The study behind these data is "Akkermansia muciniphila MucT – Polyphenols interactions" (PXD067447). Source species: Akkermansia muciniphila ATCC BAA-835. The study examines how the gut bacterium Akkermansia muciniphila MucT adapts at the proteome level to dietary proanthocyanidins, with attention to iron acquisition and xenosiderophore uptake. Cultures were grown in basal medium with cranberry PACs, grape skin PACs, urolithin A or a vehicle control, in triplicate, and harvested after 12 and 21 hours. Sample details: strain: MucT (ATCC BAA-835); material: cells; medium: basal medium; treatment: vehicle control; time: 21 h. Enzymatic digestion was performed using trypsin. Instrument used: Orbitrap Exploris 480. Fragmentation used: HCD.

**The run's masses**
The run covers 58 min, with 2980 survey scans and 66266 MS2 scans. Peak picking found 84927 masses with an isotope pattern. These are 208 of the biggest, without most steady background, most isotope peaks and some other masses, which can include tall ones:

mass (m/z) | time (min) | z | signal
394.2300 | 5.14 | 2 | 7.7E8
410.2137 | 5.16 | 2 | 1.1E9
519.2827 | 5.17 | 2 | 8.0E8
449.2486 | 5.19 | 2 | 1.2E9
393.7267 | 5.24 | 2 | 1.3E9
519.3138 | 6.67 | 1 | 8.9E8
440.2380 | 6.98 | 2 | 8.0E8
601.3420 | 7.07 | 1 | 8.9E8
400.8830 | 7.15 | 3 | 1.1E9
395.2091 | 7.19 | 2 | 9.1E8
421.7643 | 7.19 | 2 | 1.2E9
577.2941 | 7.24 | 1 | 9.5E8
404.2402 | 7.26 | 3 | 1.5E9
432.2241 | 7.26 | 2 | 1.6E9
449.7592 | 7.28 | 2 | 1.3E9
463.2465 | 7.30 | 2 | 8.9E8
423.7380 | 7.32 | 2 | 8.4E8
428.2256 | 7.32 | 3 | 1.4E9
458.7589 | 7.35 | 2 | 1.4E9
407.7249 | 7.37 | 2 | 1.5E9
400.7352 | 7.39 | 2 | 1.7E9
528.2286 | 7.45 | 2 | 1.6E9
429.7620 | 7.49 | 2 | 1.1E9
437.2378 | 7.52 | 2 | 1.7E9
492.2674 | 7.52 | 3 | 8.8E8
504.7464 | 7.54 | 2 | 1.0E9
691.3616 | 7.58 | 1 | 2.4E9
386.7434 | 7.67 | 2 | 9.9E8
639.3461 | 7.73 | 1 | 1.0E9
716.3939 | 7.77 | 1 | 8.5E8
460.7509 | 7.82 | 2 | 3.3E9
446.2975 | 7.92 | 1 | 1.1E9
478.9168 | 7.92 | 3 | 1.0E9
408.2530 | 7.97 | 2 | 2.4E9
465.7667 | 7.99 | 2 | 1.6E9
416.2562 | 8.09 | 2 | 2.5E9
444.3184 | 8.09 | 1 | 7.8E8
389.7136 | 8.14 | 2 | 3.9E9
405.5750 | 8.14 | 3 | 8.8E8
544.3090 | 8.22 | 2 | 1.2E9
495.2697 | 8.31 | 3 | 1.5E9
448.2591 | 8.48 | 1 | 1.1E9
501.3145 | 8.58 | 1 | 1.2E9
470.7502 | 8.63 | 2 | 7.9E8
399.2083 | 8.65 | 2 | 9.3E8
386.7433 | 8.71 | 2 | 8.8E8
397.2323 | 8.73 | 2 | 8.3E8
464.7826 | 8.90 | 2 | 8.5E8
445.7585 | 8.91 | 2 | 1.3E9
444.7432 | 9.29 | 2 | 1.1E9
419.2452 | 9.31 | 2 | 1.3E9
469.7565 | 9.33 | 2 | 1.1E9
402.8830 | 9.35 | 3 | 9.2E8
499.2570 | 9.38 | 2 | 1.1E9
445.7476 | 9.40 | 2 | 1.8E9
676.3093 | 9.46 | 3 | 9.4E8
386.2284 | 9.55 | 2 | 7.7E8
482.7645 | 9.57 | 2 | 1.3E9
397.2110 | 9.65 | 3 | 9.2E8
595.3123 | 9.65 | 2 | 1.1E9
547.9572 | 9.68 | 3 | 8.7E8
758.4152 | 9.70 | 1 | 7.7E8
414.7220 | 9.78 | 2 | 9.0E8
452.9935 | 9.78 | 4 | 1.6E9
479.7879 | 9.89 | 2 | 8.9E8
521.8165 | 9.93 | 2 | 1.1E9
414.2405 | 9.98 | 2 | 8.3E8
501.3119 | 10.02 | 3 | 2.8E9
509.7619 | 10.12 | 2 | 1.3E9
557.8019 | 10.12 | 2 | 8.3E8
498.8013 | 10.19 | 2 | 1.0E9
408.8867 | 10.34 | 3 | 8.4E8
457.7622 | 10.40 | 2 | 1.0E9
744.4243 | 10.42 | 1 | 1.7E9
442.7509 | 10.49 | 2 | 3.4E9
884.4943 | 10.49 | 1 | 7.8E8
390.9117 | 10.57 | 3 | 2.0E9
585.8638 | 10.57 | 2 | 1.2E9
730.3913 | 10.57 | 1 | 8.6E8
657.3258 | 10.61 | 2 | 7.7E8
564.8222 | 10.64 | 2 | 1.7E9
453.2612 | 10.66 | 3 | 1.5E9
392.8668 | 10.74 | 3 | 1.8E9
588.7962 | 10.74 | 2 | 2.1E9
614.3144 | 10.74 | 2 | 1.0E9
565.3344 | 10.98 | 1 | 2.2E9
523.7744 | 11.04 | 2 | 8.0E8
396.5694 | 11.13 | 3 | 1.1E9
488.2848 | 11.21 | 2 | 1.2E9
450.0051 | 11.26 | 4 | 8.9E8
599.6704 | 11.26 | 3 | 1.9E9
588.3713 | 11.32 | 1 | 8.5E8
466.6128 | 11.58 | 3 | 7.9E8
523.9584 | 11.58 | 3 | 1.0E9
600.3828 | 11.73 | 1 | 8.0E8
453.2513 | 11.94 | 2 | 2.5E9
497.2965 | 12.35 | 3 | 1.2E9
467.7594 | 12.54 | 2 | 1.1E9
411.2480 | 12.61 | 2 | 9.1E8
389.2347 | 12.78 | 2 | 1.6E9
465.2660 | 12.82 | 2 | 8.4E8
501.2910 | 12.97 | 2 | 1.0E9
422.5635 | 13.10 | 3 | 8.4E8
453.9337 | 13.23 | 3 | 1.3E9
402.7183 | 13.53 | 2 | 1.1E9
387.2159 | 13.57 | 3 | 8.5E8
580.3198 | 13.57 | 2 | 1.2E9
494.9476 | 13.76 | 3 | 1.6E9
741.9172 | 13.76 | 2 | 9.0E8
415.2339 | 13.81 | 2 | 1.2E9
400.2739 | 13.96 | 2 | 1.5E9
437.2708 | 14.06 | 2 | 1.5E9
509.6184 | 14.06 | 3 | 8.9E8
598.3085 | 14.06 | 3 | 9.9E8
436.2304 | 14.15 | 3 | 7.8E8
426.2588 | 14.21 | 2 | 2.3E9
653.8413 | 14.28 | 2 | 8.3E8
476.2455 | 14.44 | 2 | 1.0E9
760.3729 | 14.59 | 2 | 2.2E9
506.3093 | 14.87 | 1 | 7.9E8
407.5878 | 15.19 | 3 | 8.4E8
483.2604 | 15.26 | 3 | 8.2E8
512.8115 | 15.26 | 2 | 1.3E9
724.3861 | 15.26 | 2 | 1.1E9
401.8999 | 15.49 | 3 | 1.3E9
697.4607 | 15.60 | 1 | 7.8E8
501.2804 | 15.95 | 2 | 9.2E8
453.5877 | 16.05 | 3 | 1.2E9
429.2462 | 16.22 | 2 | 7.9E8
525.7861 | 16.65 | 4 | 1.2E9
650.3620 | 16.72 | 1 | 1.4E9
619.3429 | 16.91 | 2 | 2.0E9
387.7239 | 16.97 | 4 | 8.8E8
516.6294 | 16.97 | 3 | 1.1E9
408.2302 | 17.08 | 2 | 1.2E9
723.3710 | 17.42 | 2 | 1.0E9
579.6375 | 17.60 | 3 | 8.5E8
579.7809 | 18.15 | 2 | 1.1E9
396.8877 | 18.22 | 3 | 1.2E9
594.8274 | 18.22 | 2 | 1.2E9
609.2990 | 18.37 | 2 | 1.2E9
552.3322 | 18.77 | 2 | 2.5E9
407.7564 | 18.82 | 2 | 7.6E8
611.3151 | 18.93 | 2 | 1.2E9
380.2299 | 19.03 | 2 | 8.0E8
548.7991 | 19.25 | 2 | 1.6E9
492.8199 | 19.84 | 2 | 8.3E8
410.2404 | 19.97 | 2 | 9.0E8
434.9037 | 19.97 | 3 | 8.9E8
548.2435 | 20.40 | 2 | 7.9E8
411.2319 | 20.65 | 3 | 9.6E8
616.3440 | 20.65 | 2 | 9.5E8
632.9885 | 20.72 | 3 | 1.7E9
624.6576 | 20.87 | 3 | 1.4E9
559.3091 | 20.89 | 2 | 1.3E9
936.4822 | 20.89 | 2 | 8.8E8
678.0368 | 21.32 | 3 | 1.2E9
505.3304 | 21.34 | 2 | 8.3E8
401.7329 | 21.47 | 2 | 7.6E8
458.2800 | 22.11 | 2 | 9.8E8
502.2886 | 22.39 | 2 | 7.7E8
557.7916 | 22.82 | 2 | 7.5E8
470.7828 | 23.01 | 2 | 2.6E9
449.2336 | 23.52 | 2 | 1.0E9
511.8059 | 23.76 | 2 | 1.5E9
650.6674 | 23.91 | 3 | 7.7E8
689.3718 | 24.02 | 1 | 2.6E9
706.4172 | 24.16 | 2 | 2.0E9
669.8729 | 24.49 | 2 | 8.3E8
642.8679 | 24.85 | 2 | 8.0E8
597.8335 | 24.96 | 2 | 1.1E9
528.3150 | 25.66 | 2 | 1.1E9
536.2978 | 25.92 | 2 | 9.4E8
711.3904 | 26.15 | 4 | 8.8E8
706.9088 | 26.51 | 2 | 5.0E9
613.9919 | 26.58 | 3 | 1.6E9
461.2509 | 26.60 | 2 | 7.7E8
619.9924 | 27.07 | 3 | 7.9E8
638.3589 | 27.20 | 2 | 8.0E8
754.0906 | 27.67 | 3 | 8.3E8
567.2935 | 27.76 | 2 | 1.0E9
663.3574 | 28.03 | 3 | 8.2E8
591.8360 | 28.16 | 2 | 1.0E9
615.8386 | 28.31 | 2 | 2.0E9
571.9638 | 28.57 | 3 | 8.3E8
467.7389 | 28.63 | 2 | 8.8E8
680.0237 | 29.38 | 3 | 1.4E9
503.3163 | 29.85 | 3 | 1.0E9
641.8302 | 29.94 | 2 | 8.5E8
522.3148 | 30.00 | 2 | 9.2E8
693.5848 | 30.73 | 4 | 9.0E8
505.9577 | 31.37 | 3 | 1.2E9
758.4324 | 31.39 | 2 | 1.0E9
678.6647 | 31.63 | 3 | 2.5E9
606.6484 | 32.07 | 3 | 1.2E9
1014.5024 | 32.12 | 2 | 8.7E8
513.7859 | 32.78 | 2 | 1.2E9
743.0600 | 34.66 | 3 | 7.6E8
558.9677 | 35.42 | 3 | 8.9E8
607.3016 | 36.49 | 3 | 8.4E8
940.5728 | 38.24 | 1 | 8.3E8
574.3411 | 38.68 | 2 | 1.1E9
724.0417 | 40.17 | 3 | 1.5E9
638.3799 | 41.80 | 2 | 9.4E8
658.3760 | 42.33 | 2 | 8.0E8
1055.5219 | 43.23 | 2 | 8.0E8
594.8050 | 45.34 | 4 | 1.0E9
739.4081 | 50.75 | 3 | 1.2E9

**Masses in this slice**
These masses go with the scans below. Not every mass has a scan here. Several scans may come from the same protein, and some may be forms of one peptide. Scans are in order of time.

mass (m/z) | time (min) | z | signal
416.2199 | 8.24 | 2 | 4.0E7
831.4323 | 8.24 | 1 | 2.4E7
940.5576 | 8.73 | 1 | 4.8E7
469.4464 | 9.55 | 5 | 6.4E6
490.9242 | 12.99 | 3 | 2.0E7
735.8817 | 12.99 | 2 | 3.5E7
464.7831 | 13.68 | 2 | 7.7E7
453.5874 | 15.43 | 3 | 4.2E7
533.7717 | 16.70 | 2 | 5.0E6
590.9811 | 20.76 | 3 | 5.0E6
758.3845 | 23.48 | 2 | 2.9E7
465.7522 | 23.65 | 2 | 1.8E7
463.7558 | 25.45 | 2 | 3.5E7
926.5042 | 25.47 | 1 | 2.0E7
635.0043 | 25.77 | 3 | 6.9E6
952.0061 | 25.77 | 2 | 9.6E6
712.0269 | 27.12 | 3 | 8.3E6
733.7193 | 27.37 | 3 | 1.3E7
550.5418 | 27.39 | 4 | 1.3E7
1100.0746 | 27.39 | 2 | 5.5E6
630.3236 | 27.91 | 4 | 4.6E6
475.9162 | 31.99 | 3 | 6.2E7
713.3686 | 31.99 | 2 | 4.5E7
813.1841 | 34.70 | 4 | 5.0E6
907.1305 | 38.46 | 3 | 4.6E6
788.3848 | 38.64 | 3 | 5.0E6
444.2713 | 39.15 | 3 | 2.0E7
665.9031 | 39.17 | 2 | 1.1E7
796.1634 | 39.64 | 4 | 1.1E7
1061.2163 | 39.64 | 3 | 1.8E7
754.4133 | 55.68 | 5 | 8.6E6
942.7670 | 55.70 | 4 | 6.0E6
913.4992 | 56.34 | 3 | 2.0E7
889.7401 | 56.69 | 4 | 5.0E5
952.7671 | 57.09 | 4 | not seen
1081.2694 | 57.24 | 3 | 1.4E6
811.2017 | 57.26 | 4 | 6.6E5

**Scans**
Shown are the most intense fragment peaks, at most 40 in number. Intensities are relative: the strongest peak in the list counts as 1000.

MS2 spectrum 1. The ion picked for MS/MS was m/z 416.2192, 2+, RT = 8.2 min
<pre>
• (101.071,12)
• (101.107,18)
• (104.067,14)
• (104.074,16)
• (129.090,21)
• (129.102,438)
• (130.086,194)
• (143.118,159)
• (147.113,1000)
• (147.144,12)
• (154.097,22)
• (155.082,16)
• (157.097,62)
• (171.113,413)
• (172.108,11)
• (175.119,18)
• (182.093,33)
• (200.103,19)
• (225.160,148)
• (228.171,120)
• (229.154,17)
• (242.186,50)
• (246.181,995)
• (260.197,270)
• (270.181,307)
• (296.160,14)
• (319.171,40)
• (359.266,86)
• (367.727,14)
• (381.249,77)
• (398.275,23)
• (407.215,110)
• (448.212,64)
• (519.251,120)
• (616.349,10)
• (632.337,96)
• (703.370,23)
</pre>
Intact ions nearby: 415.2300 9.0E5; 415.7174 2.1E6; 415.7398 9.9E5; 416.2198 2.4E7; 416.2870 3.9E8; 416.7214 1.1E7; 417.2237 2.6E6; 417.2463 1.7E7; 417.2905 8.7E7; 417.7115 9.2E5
Leading candidate: QALAESGR, 90%
Fragment matches: 175.119: y(1); 319.171: y(3); 448.212: y(4); 519.251: y(5); 632.337: y(6); 703.370: y(7); 200.103: b(2); 182.093: b(2)-H2O; 296.160: b(3)-NH3; 101.071: a(1); 172.108: a(2); 407.215: precursor-H2O^2

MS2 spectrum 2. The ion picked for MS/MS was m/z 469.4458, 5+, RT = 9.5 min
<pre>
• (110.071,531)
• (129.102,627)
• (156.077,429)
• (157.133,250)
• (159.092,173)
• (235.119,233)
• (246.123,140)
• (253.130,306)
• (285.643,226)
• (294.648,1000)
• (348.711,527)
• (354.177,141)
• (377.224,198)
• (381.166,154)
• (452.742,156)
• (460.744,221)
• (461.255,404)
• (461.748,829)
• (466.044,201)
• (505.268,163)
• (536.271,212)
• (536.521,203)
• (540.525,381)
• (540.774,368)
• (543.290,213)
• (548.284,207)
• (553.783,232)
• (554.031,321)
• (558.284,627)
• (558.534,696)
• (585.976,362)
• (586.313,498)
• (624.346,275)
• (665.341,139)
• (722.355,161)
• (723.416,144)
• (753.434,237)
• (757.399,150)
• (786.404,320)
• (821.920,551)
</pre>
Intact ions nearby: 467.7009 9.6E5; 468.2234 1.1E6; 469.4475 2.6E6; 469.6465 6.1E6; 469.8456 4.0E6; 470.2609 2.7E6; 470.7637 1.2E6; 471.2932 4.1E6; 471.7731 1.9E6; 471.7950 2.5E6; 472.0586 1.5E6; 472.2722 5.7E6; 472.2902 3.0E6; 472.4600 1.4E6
Leading candidate: GNVSLVTGEKEALSEGALFFM[+15.9949]K, 60%
Fragment matches: 294.648: y(4)^2; 558.284: y(15)^3; 786.404: b(16)^2; 821.920: b(17)^2; 129.102: y(1)-H2O; 253.130: b(3)-H2O; 466.044: precursor-NH3^5

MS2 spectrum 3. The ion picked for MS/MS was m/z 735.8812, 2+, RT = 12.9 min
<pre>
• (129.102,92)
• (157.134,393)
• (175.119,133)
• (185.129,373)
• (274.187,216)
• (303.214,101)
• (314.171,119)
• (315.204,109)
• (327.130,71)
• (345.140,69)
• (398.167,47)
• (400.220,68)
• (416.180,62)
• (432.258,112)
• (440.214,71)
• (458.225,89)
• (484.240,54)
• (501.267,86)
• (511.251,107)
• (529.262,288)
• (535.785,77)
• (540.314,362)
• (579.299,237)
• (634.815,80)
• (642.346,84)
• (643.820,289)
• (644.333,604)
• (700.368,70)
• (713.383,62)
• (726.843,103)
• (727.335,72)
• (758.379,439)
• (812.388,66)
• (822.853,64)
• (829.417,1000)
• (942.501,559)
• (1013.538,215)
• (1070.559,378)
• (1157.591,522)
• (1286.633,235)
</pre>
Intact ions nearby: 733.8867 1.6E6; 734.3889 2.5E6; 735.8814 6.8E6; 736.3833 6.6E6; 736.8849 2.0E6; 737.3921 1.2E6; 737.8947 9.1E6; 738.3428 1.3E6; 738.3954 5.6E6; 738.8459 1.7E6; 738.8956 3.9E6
Leading candidate: ALESGAIANPDEKR, 99%
Fragment matches: 175.119: y(1); 303.214: y(2); 432.258: y(3); 644.333: y(5); 758.379: y(6); 829.417: y(7); 942.501: y(8); 1013.538: y(9); 1070.559: y(10); 535.785: y(10)^2; 1157.591: y(11); 579.299: y(11)^2; 1286.633: y(12); 643.820: y(12)^2; 700.368: y(13)^2; 185.129: b(2); 314.171: b(3); 458.225: b(5); 529.262: b(6); 642.346: b(7); 713.383: b(8); 812.388: y(7)-NH3; 634.815: y(12)-H2O^2; 440.214: b(5)-H2O; 511.251: b(6)-H2O; 157.134: a(2); 501.267: a(6); 327.130: internal NPD; 345.140: internal ESGA; 398.167: internal ANPD

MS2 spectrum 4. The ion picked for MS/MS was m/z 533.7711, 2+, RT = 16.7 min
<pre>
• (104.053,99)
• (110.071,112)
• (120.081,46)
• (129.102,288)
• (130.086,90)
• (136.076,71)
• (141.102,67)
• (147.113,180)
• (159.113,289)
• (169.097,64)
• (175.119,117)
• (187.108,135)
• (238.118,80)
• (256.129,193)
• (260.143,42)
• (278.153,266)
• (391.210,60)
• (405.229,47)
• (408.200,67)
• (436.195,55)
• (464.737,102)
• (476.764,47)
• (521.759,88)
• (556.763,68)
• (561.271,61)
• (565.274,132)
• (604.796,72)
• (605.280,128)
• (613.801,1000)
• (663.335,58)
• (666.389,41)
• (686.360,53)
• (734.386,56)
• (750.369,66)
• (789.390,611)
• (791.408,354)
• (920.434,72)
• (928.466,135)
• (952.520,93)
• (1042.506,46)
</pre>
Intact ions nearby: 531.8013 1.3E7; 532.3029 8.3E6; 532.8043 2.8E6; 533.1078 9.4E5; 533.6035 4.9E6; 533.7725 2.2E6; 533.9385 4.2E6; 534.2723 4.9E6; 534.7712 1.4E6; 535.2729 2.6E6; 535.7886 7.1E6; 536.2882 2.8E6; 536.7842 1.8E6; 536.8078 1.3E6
Leading candidate: IDRAFADMK, 90%
Fragment matches: 147.113: y(1); 278.153: y(2); 789.390: b(7); 920.434: b(8); 129.102: y(1)-H2O; 130.086: y(1)-NH3; 260.143: y(2)-H2O; 104.053: Imm-M; 120.081: Imm-F
Apparently also in the isolation window: VSSVPSNHGESIVMR/3 at m/z 533.60, with 175.119: y(1); 187.108: b(2); 405.229: y(3); 734.386: y(6); 791.408: y(7); 928.466: y(8); 1042.506: y(9)

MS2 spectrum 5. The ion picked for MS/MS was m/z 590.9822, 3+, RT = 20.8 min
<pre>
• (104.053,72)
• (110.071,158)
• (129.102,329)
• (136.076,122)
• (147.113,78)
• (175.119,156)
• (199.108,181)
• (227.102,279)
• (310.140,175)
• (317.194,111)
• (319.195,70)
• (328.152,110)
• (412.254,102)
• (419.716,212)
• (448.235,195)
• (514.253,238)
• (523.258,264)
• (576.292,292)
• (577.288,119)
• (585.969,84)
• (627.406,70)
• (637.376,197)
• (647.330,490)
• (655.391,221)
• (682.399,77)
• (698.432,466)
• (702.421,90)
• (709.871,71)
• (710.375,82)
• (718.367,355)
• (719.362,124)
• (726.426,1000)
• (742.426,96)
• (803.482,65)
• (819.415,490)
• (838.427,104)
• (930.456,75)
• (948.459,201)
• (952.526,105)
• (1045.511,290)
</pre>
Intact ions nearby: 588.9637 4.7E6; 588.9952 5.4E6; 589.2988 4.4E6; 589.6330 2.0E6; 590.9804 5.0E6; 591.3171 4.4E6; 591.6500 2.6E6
Leading candidate: VRGALGTAPETAAQMAAR, 99%
Fragment matches: 175.119: y(1); 317.194: y(3); 448.235: y(4); 576.292: y(5); 647.330: y(6); 718.367: y(7); 819.415: y(8); 948.459: y(9); 1045.511: y(10); 523.258: y(10)^2; 655.391: b(7); 726.426: b(8); 952.526: b(10); 930.456: y(9)-H2O; 514.253: y(10)-H2O^2; 637.376: b(7)-H2O; 319.195: b(7)-H2O^2; 719.362: b(15)-NH3^2; 698.432: a(8); 199.108: internal PE-CO; 227.102: internal PE; 310.140: internal PET-H2O; 328.152: internal PET; 104.053: Imm-M

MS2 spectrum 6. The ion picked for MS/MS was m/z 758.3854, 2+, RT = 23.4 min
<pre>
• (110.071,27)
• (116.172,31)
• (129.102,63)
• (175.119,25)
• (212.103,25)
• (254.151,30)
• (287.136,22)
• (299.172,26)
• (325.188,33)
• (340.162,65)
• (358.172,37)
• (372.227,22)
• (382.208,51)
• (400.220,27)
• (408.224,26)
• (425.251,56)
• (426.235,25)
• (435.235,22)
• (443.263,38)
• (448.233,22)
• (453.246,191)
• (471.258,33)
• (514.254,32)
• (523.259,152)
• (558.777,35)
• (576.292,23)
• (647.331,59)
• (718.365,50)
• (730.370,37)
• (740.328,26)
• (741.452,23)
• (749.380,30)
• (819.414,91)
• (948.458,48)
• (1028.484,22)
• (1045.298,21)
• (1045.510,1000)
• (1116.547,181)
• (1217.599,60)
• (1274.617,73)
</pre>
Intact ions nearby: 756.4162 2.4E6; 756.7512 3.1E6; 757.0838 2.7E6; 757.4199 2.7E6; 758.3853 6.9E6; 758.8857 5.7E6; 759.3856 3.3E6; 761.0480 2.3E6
Compared with scan 5, this peptide measures about 255.17 Da lighter. The peaks in common include that scan's y(4), y(5), y(6), y(7), y(8), y(9), y(10) and y(10)^2. Moved by the same mass: scan 5's b(7) to 400.220 (b(5) here), b(8) to 471.258 (b(6) here).
Leading candidate: GALGTAPETAAQMAAR, 99%
Fragment matches: 175.119: y(1); 448.233: y(4); 576.292: y(5); 647.331: y(6); 718.365: y(7); 819.414: y(8); 948.458: y(9); 1045.510: y(10); 523.259: y(10)^2; 1116.547: y(11); 558.777: y(11)^2; 1217.599: y(12); 1274.617: y(13); 299.172: b(4); 400.220: b(5); 471.258: b(6); 1028.484: y(10)-NH3; 514.254: y(10)-H2O^2; 382.208: b(5)-H2O; 453.246: b(6)-H2O; 372.227: a(5); 443.263: a(6); 749.380: precursor-H2O^2

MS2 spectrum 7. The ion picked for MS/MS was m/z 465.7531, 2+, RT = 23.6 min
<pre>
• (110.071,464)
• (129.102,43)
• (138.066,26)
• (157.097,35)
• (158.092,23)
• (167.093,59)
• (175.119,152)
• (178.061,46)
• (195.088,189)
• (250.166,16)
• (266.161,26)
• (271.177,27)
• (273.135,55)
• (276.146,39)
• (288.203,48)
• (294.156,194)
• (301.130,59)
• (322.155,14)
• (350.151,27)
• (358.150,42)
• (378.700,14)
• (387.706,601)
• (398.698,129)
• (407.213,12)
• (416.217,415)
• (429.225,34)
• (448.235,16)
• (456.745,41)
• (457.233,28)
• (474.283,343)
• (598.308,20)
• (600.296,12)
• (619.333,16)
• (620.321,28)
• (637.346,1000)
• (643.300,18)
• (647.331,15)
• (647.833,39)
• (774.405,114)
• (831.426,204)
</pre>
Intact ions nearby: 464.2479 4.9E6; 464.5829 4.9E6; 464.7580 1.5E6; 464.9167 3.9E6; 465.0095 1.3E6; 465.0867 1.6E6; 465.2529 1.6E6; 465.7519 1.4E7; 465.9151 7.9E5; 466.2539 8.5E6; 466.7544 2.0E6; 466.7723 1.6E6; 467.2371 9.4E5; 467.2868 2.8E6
Leading candidate: VGHYWLR, 99%
Fragment matches: 175.119: y(1); 288.203: y(2); 474.283: y(3); 637.346: y(4); 774.405: y(5); 387.706: y(5)^2; 831.426: y(6); 416.217: y(6)^2; 157.097: b(2); 294.156: b(3); 643.300: b(5); 322.155: b(5)^2; 158.092: y(1)-NH3; 271.177: y(2)-NH3; 619.333: y(4)-H2O; 620.321: y(4)-NH3; 276.146: b(3)-H2O; 129.102: a(2); 266.161: a(3); 456.745: precursor-H2O^2; 457.233: precursor-NH3^2; 167.093: internal GH-CO; 195.088: internal GH; 273.135: internal HY-CO; 301.130: internal HY; 350.151: internal YW; 358.150: internal GHY; 600.296: internal HYWL; 110.071: Imm-H

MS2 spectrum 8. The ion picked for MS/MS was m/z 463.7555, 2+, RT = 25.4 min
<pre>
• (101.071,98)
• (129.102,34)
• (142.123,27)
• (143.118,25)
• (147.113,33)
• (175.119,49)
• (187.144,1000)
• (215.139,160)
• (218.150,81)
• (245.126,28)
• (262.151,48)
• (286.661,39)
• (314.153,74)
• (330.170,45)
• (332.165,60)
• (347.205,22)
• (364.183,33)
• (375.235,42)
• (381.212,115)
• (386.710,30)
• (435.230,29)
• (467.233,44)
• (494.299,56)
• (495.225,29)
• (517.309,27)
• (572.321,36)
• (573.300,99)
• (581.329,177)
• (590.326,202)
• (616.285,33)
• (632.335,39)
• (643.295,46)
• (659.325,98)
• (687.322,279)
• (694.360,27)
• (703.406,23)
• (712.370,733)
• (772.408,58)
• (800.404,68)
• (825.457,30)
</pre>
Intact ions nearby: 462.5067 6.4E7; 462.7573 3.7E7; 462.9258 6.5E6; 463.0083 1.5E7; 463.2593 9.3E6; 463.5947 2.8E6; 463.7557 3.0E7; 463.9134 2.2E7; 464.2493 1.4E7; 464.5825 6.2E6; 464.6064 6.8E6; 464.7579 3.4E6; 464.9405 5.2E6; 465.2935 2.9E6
Leading candidate: TIMSLYAK, 99%
Fragment matches: 147.113: y(1); 218.150: y(2); 381.212: y(3); 494.299: y(4); 581.329: y(5); 712.370: y(6); 825.457: y(7); 215.139: b(2); 129.102: y(1)-H2O; 364.183: y(3)-NH3; 694.360: y(6)-H2O; 187.144: a(2); 314.153: internal IMS-H2O; 332.165: internal IMS; 495.225: internal MSLY
Apparently also in the isolation window: GWRDTAIQSLSR/3 at m/z 463.91, with 175.119: y(1); 262.151: y(2); 375.235: y(3); 590.326: y(5); 616.285: b(5); 687.322: b(6); 703.406: y(6); 800.404: b(7)

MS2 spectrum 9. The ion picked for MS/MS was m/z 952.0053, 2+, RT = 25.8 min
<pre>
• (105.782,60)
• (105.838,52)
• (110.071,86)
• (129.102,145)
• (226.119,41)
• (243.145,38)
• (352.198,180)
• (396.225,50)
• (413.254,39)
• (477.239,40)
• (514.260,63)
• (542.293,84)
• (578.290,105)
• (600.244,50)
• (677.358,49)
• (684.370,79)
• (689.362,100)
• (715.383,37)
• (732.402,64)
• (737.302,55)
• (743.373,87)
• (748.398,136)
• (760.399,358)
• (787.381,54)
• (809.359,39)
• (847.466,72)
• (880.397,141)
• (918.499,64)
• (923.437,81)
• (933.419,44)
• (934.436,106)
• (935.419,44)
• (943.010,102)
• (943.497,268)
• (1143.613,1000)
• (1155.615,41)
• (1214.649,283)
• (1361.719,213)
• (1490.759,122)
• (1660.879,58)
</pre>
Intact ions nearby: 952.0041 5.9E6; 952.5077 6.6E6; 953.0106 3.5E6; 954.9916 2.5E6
Leading candidate: KNGLEFAPQAVAVTGTGSR, 99%
Fragment matches: 477.239: y(5); 578.290: y(6); 677.358: y(7); 748.398: y(8); 847.466: y(9); 918.499: y(10); 1143.613: y(12); 1214.649: y(13); 1361.719: y(14); 1490.759: y(15); 1660.879: y(17); 243.145: b(2); 413.254: b(4); 542.293: b(5); 689.362: b(6); 760.399: b(7); 1155.615: b(11); 226.119: b(2)-NH3; 396.225: b(4)-NH3; 743.373: b(7)-NH3; 732.402: a(7); 943.497: precursor-NH3^2

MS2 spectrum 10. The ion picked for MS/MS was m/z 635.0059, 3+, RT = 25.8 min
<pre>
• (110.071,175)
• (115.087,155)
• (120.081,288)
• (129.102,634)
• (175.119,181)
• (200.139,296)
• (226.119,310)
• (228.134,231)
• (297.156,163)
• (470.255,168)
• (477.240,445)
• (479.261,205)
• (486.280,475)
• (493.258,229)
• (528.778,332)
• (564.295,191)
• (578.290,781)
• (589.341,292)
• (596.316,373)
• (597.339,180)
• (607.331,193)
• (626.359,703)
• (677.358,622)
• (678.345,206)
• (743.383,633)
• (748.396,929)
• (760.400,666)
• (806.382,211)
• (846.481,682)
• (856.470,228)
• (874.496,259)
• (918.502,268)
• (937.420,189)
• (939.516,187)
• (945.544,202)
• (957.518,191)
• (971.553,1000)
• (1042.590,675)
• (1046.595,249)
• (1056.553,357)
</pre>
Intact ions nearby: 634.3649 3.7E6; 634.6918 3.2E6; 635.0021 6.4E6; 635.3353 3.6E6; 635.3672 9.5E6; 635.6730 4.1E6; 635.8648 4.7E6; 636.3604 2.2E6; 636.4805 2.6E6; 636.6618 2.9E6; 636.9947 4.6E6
The same neutral mass as scan 9, in a different charge state and at about the same time. Recurring here: scan 9's b(7), y(5), y(6), y(7), y(8) and y(10).
Leading candidate: KNGLEFAPQAVAVTGTGSR, 90%
Fragment matches: 175.119: y(1); 477.240: y(5); 578.290: y(6); 677.358: y(7); 748.396: y(8); 918.502: y(10); 760.400: b(7); 493.258: b(9)^2; 1056.553: b(10); 528.778: b(10)^2; 226.119: b(2)-NH3; 297.156: internal APQ; 120.081: Imm-F

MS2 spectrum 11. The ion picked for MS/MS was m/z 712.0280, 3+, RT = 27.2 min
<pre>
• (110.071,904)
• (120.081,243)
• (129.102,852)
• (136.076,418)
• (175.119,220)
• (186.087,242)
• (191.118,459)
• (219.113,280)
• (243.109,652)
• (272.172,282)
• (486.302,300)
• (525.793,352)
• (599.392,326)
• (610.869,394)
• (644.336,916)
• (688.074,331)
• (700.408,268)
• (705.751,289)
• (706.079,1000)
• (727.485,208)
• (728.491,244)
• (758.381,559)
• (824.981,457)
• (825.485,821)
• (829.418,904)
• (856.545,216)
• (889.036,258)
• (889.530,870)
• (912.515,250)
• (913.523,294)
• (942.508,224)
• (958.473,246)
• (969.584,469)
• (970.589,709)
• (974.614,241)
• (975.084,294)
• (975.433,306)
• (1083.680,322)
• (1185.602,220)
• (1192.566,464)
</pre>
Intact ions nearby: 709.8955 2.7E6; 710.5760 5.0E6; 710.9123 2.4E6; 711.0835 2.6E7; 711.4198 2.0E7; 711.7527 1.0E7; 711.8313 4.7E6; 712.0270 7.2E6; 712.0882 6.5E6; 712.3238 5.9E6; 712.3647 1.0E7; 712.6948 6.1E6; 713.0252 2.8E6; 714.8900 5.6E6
Against scan 3, this peptide measures about 663.31 Da heavier. The peaks in common include scan 3's y(1), y(5), y(6), y(7) and y(8). Shifted by that mass: scan 3's b(6) to 1192.566 (b(12) here).
Leading candidate: AFADMKALESGAIANPDEKR, 90%
Fragment matches: 175.119: y(1); 644.336: y(5); 758.381: y(6); 829.418: y(7); 942.508: y(8); 958.473: y(18)^2; 219.113: b(2); 1192.566: b(12); 191.118: a(2); 120.081: Imm-F

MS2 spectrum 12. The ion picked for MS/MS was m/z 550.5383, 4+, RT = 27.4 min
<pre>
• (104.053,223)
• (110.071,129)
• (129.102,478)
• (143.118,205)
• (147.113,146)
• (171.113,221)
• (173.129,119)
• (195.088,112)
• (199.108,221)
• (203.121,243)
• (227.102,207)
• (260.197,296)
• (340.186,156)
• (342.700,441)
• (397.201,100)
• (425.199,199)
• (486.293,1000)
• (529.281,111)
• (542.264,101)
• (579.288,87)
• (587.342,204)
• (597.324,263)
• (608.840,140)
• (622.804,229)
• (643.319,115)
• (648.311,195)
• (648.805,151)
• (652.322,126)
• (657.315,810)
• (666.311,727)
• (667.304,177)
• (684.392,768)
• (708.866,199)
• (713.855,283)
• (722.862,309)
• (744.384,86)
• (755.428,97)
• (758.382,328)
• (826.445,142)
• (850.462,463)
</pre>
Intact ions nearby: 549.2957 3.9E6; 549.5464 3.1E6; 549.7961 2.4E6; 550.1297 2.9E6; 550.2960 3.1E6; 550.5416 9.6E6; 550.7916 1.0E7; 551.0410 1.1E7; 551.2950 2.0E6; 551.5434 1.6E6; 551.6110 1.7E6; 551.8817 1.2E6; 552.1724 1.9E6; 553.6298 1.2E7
Leading candidate: MVGHYWLRNSSLAPTPELK, 90%
Fragment matches: 147.113: y(1); 260.197: y(2); 486.293: y(4); 587.342: y(5); 684.392: y(6); 342.700: y(6)^2; 755.428: y(7); 425.199: b(4); 579.288: b(9)^2; 622.804: b(10)^2; 722.862: b(12)^2; 758.382: b(13)^2; 129.102: y(1)-H2O; 657.315: b(11)-H2O^2; 713.855: b(12)-H2O^2; 203.121: a(2); 397.201: a(4); 171.113: internal PT-CO; 195.088: internal GH; 199.108: internal PT; 227.102: internal PE; 340.186: internal PEL; 104.053: Imm-M; 110.071: Imm-H

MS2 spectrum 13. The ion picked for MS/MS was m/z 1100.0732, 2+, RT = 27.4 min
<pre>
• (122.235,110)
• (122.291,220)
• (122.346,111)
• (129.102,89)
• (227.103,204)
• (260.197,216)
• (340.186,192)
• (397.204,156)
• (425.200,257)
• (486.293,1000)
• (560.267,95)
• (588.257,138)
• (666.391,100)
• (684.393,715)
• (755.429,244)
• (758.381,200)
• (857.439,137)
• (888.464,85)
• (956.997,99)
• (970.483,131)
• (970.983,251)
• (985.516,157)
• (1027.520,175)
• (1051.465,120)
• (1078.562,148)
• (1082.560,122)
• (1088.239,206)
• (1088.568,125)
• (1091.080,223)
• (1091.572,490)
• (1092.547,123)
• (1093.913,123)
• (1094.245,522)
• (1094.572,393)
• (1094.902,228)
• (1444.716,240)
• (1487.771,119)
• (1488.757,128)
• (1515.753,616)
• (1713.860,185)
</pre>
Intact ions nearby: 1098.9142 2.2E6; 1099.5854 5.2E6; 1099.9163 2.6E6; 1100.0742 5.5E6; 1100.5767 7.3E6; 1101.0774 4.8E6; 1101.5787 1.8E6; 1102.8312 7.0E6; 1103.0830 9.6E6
The same neutral mass as scan 12, at another charge and at about the same time. The peaks in common include that scan's b(4), b(13)^2, y(2), y(4), y(6) and y(7).
Leading candidate: MVGHYWLRNSSLAPTPELK, 90%
Fragment matches: 260.197: y(2); 486.293: y(4); 684.393: y(6); 755.429: y(7); 425.200: b(4); 588.257: b(5); 1444.716: b(12); 1515.753: b(13); 758.381: b(13)^2; 1713.860: b(15); 857.439: b(15)^2; 970.483: b(17)^2; 129.102: y(1)-H2O; 397.204: a(4); 560.267: a(5); 227.103: internal PE; 340.186: internal PEL; 970.983: b(17)^2+i

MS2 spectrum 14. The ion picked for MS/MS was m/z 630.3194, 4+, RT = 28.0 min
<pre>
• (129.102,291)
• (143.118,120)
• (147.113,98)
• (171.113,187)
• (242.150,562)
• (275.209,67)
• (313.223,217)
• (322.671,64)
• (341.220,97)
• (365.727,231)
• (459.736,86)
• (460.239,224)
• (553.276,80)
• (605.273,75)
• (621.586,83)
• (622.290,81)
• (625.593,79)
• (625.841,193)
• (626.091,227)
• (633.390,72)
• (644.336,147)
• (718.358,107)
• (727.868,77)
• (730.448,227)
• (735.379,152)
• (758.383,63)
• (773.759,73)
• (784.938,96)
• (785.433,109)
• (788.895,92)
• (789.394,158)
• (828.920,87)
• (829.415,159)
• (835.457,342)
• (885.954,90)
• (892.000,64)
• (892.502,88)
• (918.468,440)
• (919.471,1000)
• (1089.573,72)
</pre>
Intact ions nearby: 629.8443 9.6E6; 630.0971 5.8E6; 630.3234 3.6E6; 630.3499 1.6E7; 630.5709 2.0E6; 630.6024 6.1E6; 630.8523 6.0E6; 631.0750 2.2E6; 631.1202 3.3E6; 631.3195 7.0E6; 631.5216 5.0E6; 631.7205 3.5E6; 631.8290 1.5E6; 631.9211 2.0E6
Relative to scan 11, the neutral mass is about 384.19 Da heavier. The peaks in common include scan 11's y(5), y(6) and y(7).
Leading candidate: IDRAFADMKALESGAIANPDEKR, 60%
Fragment matches: 644.336: y(5); 322.671: y(5)^2; 758.383: y(6); 829.415: y(7); 789.394: b(7); 788.895: b(15)^2

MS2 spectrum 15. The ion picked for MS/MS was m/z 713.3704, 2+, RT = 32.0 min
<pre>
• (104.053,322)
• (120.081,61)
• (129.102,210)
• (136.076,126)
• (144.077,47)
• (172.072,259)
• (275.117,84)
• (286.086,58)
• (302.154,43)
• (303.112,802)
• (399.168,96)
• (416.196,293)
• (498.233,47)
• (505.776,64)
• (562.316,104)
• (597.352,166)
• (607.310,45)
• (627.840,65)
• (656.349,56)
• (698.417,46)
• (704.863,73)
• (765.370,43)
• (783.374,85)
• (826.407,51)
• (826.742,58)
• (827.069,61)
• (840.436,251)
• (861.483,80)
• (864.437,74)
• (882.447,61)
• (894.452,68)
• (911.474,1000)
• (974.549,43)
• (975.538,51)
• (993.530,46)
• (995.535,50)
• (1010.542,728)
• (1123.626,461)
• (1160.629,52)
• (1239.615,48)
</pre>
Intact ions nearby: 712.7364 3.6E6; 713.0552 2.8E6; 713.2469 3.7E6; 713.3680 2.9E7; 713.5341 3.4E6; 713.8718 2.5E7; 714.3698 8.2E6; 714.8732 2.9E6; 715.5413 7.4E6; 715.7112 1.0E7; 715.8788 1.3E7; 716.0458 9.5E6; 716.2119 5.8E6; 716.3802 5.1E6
Leading candidate: NGMLVAQDFFRK, 99%
Fragment matches: 597.352: y(4); 840.436: y(6); 911.474: y(7); 1010.542: y(8); 505.776: y(8)^2; 1123.626: y(9); 562.316: y(9)^2; 627.840: y(10)^2; 656.349: y(11)^2; 172.072: b(2); 303.112: b(3); 416.196: b(4); 129.102: y(1)-H2O; 894.452: y(7)-NH3; 286.086: b(3)-NH3; 399.168: b(4)-NH3; 498.233: b(5)-NH3; 144.077: a(2); 275.117: a(3); 704.863: precursor-NH3^2; 302.154: internal GML; 104.053: Imm-M; 120.081: Imm-F
Apparently also in the isolation window: SIERLVYLEGIEKSPEFK/3 at m/z 713.06, with 607.310: y(5); 698.417: b(6); 861.483: b(7); 1160.629: b(10)

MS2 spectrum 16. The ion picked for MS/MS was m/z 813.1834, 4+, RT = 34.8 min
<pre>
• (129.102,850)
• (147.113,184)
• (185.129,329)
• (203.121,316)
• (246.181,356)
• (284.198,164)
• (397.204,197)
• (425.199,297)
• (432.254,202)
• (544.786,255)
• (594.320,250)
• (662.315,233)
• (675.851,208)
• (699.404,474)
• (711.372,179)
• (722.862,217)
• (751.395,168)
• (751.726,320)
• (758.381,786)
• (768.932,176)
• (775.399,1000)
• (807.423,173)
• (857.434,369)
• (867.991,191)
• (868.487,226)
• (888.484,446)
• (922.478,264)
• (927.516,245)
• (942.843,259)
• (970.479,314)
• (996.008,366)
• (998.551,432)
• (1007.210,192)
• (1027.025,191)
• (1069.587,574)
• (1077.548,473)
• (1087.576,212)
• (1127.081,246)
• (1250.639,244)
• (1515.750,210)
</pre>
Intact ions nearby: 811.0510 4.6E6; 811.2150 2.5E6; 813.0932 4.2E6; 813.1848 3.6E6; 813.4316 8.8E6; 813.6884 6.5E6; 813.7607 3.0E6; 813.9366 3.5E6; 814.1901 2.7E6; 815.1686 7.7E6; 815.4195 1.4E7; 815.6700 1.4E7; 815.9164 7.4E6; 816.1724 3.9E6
Against scan 13, the neutral mass is about 1050.57 Da heavier. Recurring here: scan 13's b(4), b(13), b(13)^2, b(15)^2 and b(17)^2.
Leading candidate: MVGHYWLRNSSLAPTPELKAAIDGPLADVK, 90%
Fragment matches: 147.113: y(1); 246.181: y(2); 699.404: y(7); 927.516: y(9); 998.551: y(10); 1069.587: y(11); 768.932: y(15)^2; 867.991: y(17)^2; 1007.210: y(28)^3; 425.199: b(4); 722.862: b(12)^2; 1515.750: b(13); 758.381: b(13)^2; 857.434: b(15)^2; 970.479: b(17)^2; 1027.025: b(18)^2; 751.395: b(20)^3; 129.102: y(1)-H2O; 203.121: a(2); 397.204: a(4); 751.726: b(20)^3+i; 868.487: y(17)^2+i
Apparently also in the isolation window: LAVYFSNRHVYAQIIDDTVGR/3 at m/z 813.09, with 185.129: b(2); 284.198: b(3); 432.254: y(4); 662.315: y(6); 775.399: y(7); 888.484: y(8); 1087.576: y(10); 1250.639: y(11)

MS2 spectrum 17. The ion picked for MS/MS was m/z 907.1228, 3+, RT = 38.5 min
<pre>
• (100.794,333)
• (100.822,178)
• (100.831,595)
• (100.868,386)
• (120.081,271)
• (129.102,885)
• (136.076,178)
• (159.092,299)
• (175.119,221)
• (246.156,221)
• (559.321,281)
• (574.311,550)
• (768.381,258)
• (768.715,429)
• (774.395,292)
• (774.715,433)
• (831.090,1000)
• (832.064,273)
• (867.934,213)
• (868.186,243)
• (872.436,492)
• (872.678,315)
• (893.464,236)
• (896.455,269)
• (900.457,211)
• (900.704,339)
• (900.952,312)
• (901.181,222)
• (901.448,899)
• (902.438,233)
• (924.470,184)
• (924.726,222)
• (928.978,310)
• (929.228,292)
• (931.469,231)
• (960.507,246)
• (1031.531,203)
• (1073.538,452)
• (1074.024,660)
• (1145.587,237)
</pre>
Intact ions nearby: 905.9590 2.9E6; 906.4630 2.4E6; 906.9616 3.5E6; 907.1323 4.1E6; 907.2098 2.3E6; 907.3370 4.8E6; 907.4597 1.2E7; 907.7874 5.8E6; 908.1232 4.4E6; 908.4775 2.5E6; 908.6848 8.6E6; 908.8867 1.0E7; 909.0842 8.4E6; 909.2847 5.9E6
Leading candidate: LDKTAEAEGWLRRFPMEDWVGGR, 60%
Fragment matches: 175.119: y(1); 574.311: y(5); 931.469: y(15)^2; 1073.538: b(18)^2; 901.448: precursor-NH3^3; 120.081: Imm-F; 159.092: Imm-W

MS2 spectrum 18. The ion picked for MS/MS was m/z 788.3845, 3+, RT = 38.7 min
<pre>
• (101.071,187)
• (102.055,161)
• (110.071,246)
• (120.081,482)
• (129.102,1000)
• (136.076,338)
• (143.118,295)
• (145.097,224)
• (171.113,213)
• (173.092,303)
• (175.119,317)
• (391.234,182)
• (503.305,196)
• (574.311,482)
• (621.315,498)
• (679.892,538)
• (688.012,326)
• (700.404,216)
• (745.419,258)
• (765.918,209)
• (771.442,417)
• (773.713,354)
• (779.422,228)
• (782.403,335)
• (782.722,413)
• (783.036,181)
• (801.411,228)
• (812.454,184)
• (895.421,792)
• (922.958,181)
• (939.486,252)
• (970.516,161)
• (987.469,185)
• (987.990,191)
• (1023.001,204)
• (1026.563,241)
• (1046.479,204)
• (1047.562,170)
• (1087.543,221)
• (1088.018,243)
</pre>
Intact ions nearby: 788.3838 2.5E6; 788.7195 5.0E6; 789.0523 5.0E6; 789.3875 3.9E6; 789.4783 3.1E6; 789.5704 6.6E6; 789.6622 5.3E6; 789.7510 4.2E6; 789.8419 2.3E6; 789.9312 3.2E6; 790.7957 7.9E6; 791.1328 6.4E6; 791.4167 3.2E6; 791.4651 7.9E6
Leading candidate: TAEAEGWLRRFPMEDWVGGR, 60%
Fragment matches: 175.119: y(1); 574.311: y(5); 1046.479: y(9); 688.012: y(17)^3; 173.092: b(2); 895.421: b(15)^2; 801.411: y(13)-NH3^2; 922.958: y(15)-NH3^2; 987.469: y(16)-NH3^2; 1023.001: y(17)-NH3^2; 145.097: a(2); 102.055: Imm-E; 120.081: Imm-F

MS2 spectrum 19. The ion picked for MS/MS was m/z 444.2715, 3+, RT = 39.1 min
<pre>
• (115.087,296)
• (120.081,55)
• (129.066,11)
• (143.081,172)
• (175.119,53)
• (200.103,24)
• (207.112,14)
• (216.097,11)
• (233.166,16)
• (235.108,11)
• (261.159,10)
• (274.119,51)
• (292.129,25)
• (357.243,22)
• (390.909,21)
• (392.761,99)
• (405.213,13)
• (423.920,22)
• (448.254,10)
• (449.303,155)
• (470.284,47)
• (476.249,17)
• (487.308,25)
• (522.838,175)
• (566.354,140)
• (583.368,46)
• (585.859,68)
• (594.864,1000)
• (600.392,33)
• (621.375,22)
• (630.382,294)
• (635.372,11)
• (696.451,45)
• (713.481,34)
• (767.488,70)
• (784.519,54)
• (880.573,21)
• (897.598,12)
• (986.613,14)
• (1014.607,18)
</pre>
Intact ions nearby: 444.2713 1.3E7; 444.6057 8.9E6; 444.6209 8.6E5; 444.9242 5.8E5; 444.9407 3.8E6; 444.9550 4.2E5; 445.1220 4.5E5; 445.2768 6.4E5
Leading candidate: AAGSFLALLGRVR, 99%
Fragment matches: 175.119: y(1); 487.308: y(4); 600.392: y(5); 713.481: y(6); 357.243: y(6)^2; 784.519: y(7); 392.761: y(7)^2; 897.598: y(8); 449.303: y(8)^2; 522.838: y(9)^2; 566.354: y(10)^2; 594.864: y(11)^2; 630.382: y(12)^2; 143.081: b(2); 200.103: b(3); 470.284: y(4)-NH3; 583.368: y(5)-NH3; 696.451: y(6)-NH3; 767.488: y(7)-NH3; 880.573: y(8)-NH3; 585.859: y(11)-H2O^2; 621.375: y(12)-H2O^2; 115.087: a(2); 129.066: internal AG; 207.112: internal SF-CO; 216.097: internal AGS; 233.166: internal FL-CO; 235.108: internal SF; 261.159: internal FL; 274.119: internal GSF-H2O; 292.129: internal GSF; 405.213: internal GSFL; 120.081: Imm-F

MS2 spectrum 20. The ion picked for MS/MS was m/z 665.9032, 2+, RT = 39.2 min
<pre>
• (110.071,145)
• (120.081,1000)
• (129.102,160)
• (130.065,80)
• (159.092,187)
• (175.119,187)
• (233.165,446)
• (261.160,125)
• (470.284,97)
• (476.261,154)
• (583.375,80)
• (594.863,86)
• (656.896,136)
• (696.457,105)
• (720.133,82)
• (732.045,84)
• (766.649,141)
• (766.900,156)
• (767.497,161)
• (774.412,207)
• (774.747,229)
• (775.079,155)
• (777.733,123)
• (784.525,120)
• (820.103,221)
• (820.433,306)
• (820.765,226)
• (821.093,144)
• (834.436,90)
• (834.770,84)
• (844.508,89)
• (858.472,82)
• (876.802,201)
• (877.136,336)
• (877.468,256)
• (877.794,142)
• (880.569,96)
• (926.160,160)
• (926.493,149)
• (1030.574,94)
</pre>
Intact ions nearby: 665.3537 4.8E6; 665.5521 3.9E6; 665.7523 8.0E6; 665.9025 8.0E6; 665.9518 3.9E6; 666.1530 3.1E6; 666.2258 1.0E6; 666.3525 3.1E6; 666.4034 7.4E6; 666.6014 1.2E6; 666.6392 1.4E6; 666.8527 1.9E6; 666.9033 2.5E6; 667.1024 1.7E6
The same neutral mass as scan 19, at another charge and at about the same time. Shared peaks include that scan's y(1), y(7) and y(11)^2.
Leading candidate: AAGSFLALLGRVR, 90%
Fragment matches: 175.119: y(1); 784.525: y(7); 594.863: y(11)^2; 844.508: b(9); 470.284: y(4)-NH3; 583.375: y(5)-NH3; 696.457: y(6)-NH3; 767.497: y(7)-NH3; 880.569: y(8)-NH3; 656.896: precursor-H2O^2; 120.081: Imm-F

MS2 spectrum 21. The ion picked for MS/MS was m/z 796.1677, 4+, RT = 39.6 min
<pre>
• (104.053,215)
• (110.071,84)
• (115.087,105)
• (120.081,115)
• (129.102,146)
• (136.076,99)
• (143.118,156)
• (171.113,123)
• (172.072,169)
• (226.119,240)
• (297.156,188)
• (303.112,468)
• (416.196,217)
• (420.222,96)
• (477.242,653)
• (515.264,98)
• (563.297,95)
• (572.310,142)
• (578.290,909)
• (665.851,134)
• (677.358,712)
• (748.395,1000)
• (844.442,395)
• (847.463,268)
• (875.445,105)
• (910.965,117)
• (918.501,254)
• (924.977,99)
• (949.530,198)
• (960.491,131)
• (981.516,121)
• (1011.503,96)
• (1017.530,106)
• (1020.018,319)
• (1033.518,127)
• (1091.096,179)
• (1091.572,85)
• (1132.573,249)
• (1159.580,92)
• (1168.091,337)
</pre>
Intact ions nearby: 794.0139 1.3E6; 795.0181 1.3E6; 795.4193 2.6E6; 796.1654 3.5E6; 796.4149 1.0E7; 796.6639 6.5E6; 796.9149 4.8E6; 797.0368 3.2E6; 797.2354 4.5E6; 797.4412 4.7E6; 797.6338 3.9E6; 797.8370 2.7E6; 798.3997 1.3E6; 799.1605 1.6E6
Compared with scan 9, the neutral mass is about 1278.65 Da heavier. Shared peaks include that scan's y(5), y(6), y(7), y(8), y(9) and y(10).
Leading candidate: NGMLVAQDFFRKNGLEFAPQAVAVTGTGSR, 90%
Fragment matches: 420.222: y(4); 477.242: y(5); 578.290: y(6); 677.358: y(7); 748.395: y(8); 847.463: y(9); 918.501: y(10); 572.310: y(12)^2; 172.072: b(2); 303.112: b(3); 416.196: b(4); 515.264: b(5); 910.965: b(16)^2; 1020.018: b(18)^2; 1132.573: b(20)^2; 1168.091: b(21)^2; 1011.503: b(18)-NH3^2; 1159.580: b(21)-NH3^2; 143.118: internal VA-CO; 171.113: internal VA; 226.119: internal PQ; 297.156: internal APQ; 104.053: Imm-M; 120.081: Imm-F

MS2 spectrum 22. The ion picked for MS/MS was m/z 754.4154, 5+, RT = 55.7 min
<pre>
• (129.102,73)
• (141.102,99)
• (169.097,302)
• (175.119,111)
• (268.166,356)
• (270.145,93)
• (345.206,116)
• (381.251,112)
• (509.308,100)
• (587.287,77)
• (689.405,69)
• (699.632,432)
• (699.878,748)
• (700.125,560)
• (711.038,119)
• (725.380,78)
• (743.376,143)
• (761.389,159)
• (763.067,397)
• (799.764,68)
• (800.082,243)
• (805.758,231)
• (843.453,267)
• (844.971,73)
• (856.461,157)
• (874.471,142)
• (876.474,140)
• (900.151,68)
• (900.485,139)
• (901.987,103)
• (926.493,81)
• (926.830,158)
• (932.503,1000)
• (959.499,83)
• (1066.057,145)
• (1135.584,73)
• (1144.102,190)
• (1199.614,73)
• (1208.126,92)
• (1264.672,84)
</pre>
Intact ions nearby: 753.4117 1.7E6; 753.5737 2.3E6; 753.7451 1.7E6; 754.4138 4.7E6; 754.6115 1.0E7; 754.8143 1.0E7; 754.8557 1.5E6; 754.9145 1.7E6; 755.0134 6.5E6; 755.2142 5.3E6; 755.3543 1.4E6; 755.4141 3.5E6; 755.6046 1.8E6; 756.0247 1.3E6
Leading candidate: TSVMSVVGLVPAVLQGVNVDDLLEGARLMDEKTRR, 90%
Fragment matches: 175.119: y(1); 689.405: y(5); 345.206: y(5)^2; 901.987: y(15)^2; 959.499: y(16)^2; 1066.057: y(18)^2; 711.038: y(18)^3; 1144.102: y(20)^2; 763.067: y(20)^3; 1208.126: y(21)^2; 805.758: y(21)^3; 1264.672: y(22)^2; 843.453: y(22)^3; 876.474: y(23)^3; 900.151: y(24)^3; 932.503: y(25)^3; 761.389: b(8); 874.471: b(9); 1135.584: y(20)-NH3^2; 1199.614: y(21)-NH3^2; 270.145: b(3)-H2O; 587.287: b(6)-H2O; 743.376: b(8)-H2O; 856.461: b(9)-H2O; 141.102: internal PA-CO; 169.097: internal PA; 268.166: internal VPA; 381.251: internal LVPA; 509.308: internal PAVLQ; 900.485: y(24)^3+i

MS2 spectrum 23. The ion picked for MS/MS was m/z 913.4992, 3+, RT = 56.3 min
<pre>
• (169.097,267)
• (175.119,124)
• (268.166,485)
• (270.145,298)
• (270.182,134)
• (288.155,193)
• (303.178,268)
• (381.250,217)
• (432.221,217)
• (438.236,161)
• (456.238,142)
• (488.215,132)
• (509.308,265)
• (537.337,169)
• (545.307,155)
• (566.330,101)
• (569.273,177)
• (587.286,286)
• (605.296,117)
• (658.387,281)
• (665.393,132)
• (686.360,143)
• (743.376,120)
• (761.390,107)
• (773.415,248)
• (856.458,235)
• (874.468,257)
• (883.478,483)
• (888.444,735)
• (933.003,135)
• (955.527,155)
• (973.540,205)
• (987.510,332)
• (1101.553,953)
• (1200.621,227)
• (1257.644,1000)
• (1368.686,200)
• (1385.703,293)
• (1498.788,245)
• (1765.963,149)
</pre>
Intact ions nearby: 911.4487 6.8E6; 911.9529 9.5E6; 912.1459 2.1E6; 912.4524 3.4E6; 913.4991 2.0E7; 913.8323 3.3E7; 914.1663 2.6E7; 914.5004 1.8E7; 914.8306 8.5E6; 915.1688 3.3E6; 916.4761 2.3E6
Relative to scan 22, the neutral mass is about 1029.56 Da lighter. The peaks in common include that scan's b(8), b(9) and y(1).
Leading candidate: TSVMSVVGLVPAVLQGVNVDDLLEGAR, 99%
Fragment matches: 175.119: y(1); 303.178: y(3); 432.221: y(4); 545.307: y(5); 658.387: y(6); 773.415: y(7); 888.444: y(8); 987.510: y(9); 1101.553: y(10); 1200.621: y(11); 1257.644: y(12); 1385.703: y(13); 1498.788: y(14); 883.478: y(17)^2; 933.003: y(18)^2; 288.155: b(3); 605.296: b(6); 761.390: b(8); 874.468: b(9); 973.540: b(10); 1368.686: y(13)-NH3; 270.145: b(3)-H2O; 488.215: b(5)-H2O; 587.286: b(6)-H2O; 686.360: b(7)-H2O; 743.376: b(8)-H2O; 856.458: b(9)-H2O; 955.527: b(10)-H2O; 169.097: internal PA; 268.166: internal VPA; 270.182: internal VGL; 381.250: internal LVPA; 509.308: internal PAVLQ; 566.330: internal PAVLQG

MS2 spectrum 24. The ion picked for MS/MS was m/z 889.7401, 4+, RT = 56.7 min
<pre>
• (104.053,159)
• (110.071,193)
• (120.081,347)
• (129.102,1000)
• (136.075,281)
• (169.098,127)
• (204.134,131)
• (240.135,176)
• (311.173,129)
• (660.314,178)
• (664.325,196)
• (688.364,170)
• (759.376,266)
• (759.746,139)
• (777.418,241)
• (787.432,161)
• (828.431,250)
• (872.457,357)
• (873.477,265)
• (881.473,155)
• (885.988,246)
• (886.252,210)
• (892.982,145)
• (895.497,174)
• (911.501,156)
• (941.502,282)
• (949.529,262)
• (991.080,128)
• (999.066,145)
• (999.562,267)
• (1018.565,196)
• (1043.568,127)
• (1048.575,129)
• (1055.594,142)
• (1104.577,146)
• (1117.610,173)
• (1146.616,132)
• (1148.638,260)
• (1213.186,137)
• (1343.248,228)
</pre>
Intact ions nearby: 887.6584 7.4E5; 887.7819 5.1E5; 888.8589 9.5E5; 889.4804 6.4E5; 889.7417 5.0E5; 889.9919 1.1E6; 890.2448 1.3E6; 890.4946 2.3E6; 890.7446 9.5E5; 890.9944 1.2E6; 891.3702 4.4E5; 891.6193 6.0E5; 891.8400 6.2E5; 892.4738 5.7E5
Leading candidate: GEKDMVVLPYKDALVLFSKYLQQLIMESLGK, 90%
Fragment matches: 204.134: y(2); 664.325: y(6); 777.418: y(7); 1018.565: y(9); 1146.616: y(10); 892.982: y(15)^2; 949.529: y(16)^2; 999.066: y(17)^2; 1055.594: y(18)^2; 1148.638: y(20)^2; 895.497: y(23)^3; 660.314: b(6); 759.376: b(7); 872.457: b(8); 688.364: b(12)^2; 129.102: y(1)-H2O; 873.477: y(8)-NH3; 104.053: Imm-M; 120.081: Imm-F; 136.075: Imm-Y; 999.562: y(17)^2+i

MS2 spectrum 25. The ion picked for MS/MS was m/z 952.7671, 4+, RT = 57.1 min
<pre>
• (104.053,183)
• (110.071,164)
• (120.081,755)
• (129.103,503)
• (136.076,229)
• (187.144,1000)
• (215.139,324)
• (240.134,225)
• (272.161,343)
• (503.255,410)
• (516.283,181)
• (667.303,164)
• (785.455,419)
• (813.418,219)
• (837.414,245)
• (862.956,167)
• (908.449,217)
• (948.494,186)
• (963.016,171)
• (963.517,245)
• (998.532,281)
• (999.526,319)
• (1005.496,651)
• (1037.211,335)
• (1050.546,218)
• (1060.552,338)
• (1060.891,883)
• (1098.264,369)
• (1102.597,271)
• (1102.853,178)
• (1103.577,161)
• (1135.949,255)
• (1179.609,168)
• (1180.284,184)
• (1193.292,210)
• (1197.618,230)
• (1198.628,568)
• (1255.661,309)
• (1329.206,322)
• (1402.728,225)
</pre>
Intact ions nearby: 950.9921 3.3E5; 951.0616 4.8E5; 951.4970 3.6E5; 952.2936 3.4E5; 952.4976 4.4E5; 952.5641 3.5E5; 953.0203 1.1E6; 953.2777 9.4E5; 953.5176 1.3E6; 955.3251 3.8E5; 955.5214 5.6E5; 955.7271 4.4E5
Leading candidate: TLGMLIALFERAVSFYASLVNINAYHQPGVEAGKK, 90%
Fragment matches: 785.455: y(8); 813.418: y(15)^2; 862.956: y(16)^2; 963.016: y(18)^2; 998.532: y(19)^2; 1060.552: y(29)^3; 1098.264: y(30)^3; 1179.609: y(32)^3; 1198.628: y(33)^3; 215.139: b(2); 272.161: b(3); 516.283: b(5); 1135.949: b(31)^3; 129.103: y(1)-H2O; 187.144: a(2); 948.494: precursor-NH3^4; 104.053: Imm-M; 110.071: Imm-H; 120.081: Imm-F; 136.076: Imm-Y; 963.517: y(18)^2+i; 1060.891: y(29)^3+i

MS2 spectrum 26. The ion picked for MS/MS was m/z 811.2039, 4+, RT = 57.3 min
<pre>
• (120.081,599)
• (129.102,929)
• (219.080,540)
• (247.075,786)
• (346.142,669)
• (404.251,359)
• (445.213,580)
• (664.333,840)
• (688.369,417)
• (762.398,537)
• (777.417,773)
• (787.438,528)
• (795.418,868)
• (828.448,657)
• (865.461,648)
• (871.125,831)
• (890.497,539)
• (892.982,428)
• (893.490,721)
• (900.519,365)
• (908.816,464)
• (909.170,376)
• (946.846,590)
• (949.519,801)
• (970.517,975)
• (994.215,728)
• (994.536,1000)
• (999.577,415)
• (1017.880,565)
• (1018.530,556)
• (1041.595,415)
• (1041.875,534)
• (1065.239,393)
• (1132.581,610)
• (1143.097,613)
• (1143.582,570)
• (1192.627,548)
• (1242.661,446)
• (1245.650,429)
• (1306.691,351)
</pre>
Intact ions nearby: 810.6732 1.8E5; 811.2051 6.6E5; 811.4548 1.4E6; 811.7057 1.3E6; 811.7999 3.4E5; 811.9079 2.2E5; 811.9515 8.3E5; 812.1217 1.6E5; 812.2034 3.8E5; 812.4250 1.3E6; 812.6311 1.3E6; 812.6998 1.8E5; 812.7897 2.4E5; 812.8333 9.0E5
Against scan 24, the neutral mass is about 314.14 Da lighter. The peaks in common include that scan's y(6), y(7), y(15)^2 and y(16)^2.
Leading candidate: DMVVLPYKDALVLFSKYLQQLIMESLGK, 90%
Fragment matches: 404.251: y(4); 664.333: y(6); 777.417: y(7); 890.497: y(8); 892.982: y(15)^2; 949.519: y(16)^2; 247.075: b(2); 346.142: b(3); 445.213: b(4); 1132.581: b(10); 1245.650: b(11); 946.846: b(24)^3; 129.102: y(1)-H2O; 1242.661: y(11)-NH3; 219.080: a(2); 688.369: internal PYKDAL; 120.081: Imm-F; 893.490: y(15)^2+i

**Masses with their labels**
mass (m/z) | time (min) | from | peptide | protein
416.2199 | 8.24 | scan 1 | QALAESGR | pgi
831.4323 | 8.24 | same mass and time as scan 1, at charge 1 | QALAESGR | pgi
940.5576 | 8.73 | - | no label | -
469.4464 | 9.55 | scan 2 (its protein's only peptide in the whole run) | GNVSLVTGEKEALSEGALFFM[+15.9949]K (uncertain) | Uncharacterized protein (A0A2N8HDB3), if the peptide is right (rests on one peptide)
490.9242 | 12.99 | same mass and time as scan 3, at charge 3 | ALESGAIANPDEKR | pgi
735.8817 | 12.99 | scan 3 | ALESGAIANPDEKR | pgi
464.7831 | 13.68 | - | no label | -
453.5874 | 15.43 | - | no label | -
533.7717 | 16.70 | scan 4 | IDRAFADMK | pgi
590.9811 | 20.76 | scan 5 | VRGALGTAPETAAQMAAR | pgi
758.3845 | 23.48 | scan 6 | GALGTAPETAAQMAAR | pgi
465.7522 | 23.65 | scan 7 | VGHYWLR | pgi
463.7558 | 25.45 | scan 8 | TIMSLYAK | pgi
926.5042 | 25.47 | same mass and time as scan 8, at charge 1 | TIMSLYAK | pgi
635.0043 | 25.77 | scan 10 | KNGLEFAPQAVAVTGTGSR | pgi
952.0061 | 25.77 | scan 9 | KNGLEFAPQAVAVTGTGSR | pgi
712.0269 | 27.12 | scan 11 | AFADMKALESGAIANPDEKR | pgi
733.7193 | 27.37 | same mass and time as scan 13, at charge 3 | MVGHYWLRNSSLAPTPELK | pgi
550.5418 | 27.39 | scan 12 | MVGHYWLRNSSLAPTPELK | pgi
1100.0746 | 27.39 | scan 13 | MVGHYWLRNSSLAPTPELK | pgi
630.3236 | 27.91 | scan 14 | IDRAFADMKALESGAIANPDEKR (uncertain) | pgi, if the peptide is right
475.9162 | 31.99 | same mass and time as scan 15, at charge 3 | NGMLVAQDFFRK | pgi
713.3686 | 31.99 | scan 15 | NGMLVAQDFFRK | pgi
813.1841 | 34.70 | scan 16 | MVGHYWLRNSSLAPTPELKAAIDGPLADVK | pgi
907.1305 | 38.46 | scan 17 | LDKTAEAEGWLRRFPMEDWVGGR (uncertain) | pgi, if the peptide is right
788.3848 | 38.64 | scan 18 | TAEAEGWLRRFPMEDWVGGR (uncertain) | pgi, if the peptide is right
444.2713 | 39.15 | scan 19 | AAGSFLALLGRVR | pgi
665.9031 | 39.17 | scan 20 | AAGSFLALLGRVR | pgi
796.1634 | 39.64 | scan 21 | NGMLVAQDFFRKNGLEFAPQAVAVTGTGSR | pgi
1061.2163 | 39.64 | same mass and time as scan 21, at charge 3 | NGMLVAQDFFRKNGLEFAPQAVAVTGTGSR | pgi
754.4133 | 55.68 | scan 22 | TSVMSVVGLVPAVLQGVNVDDLLEGARLMDEKTRR | pgi
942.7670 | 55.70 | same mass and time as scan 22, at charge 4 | TSVMSVVGLVPAVLQGVNVDDLLEGARLMDEKTRR | pgi
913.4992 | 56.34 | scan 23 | TSVMSVVGLVPAVLQGVNVDDLLEGAR | pgi
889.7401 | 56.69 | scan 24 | GEKDMVVLPYKDALVLFSKYLQQLIMESLGK | pgi
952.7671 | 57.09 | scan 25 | TLGMLIALFERAVSFYASLVNINAYHQPGVEAGKK | pgi
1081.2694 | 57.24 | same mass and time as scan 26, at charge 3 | DMVVLPYKDALVLFSKYLQQLIMESLGK | pgi
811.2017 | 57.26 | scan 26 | DMVVLPYKDALVLFSKYLQQLIMESLGK | pgi

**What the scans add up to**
- Scans 1, 3, 4, 5, 6, 7, 8, 9, 10, 11, 12, 13, 15, 16, 19, 20, 21, 22, 23, 24, 25 and 26: 19 peptides of Glucose-6-phosphate isomerase (pgi, B2UNS2). These scans cover residues 2-9, 40-92, 179-208, 232-266, 289-319, 393-400 and 414-477 of its 515 residues. Scans 14, 17 and 18 may belong here too.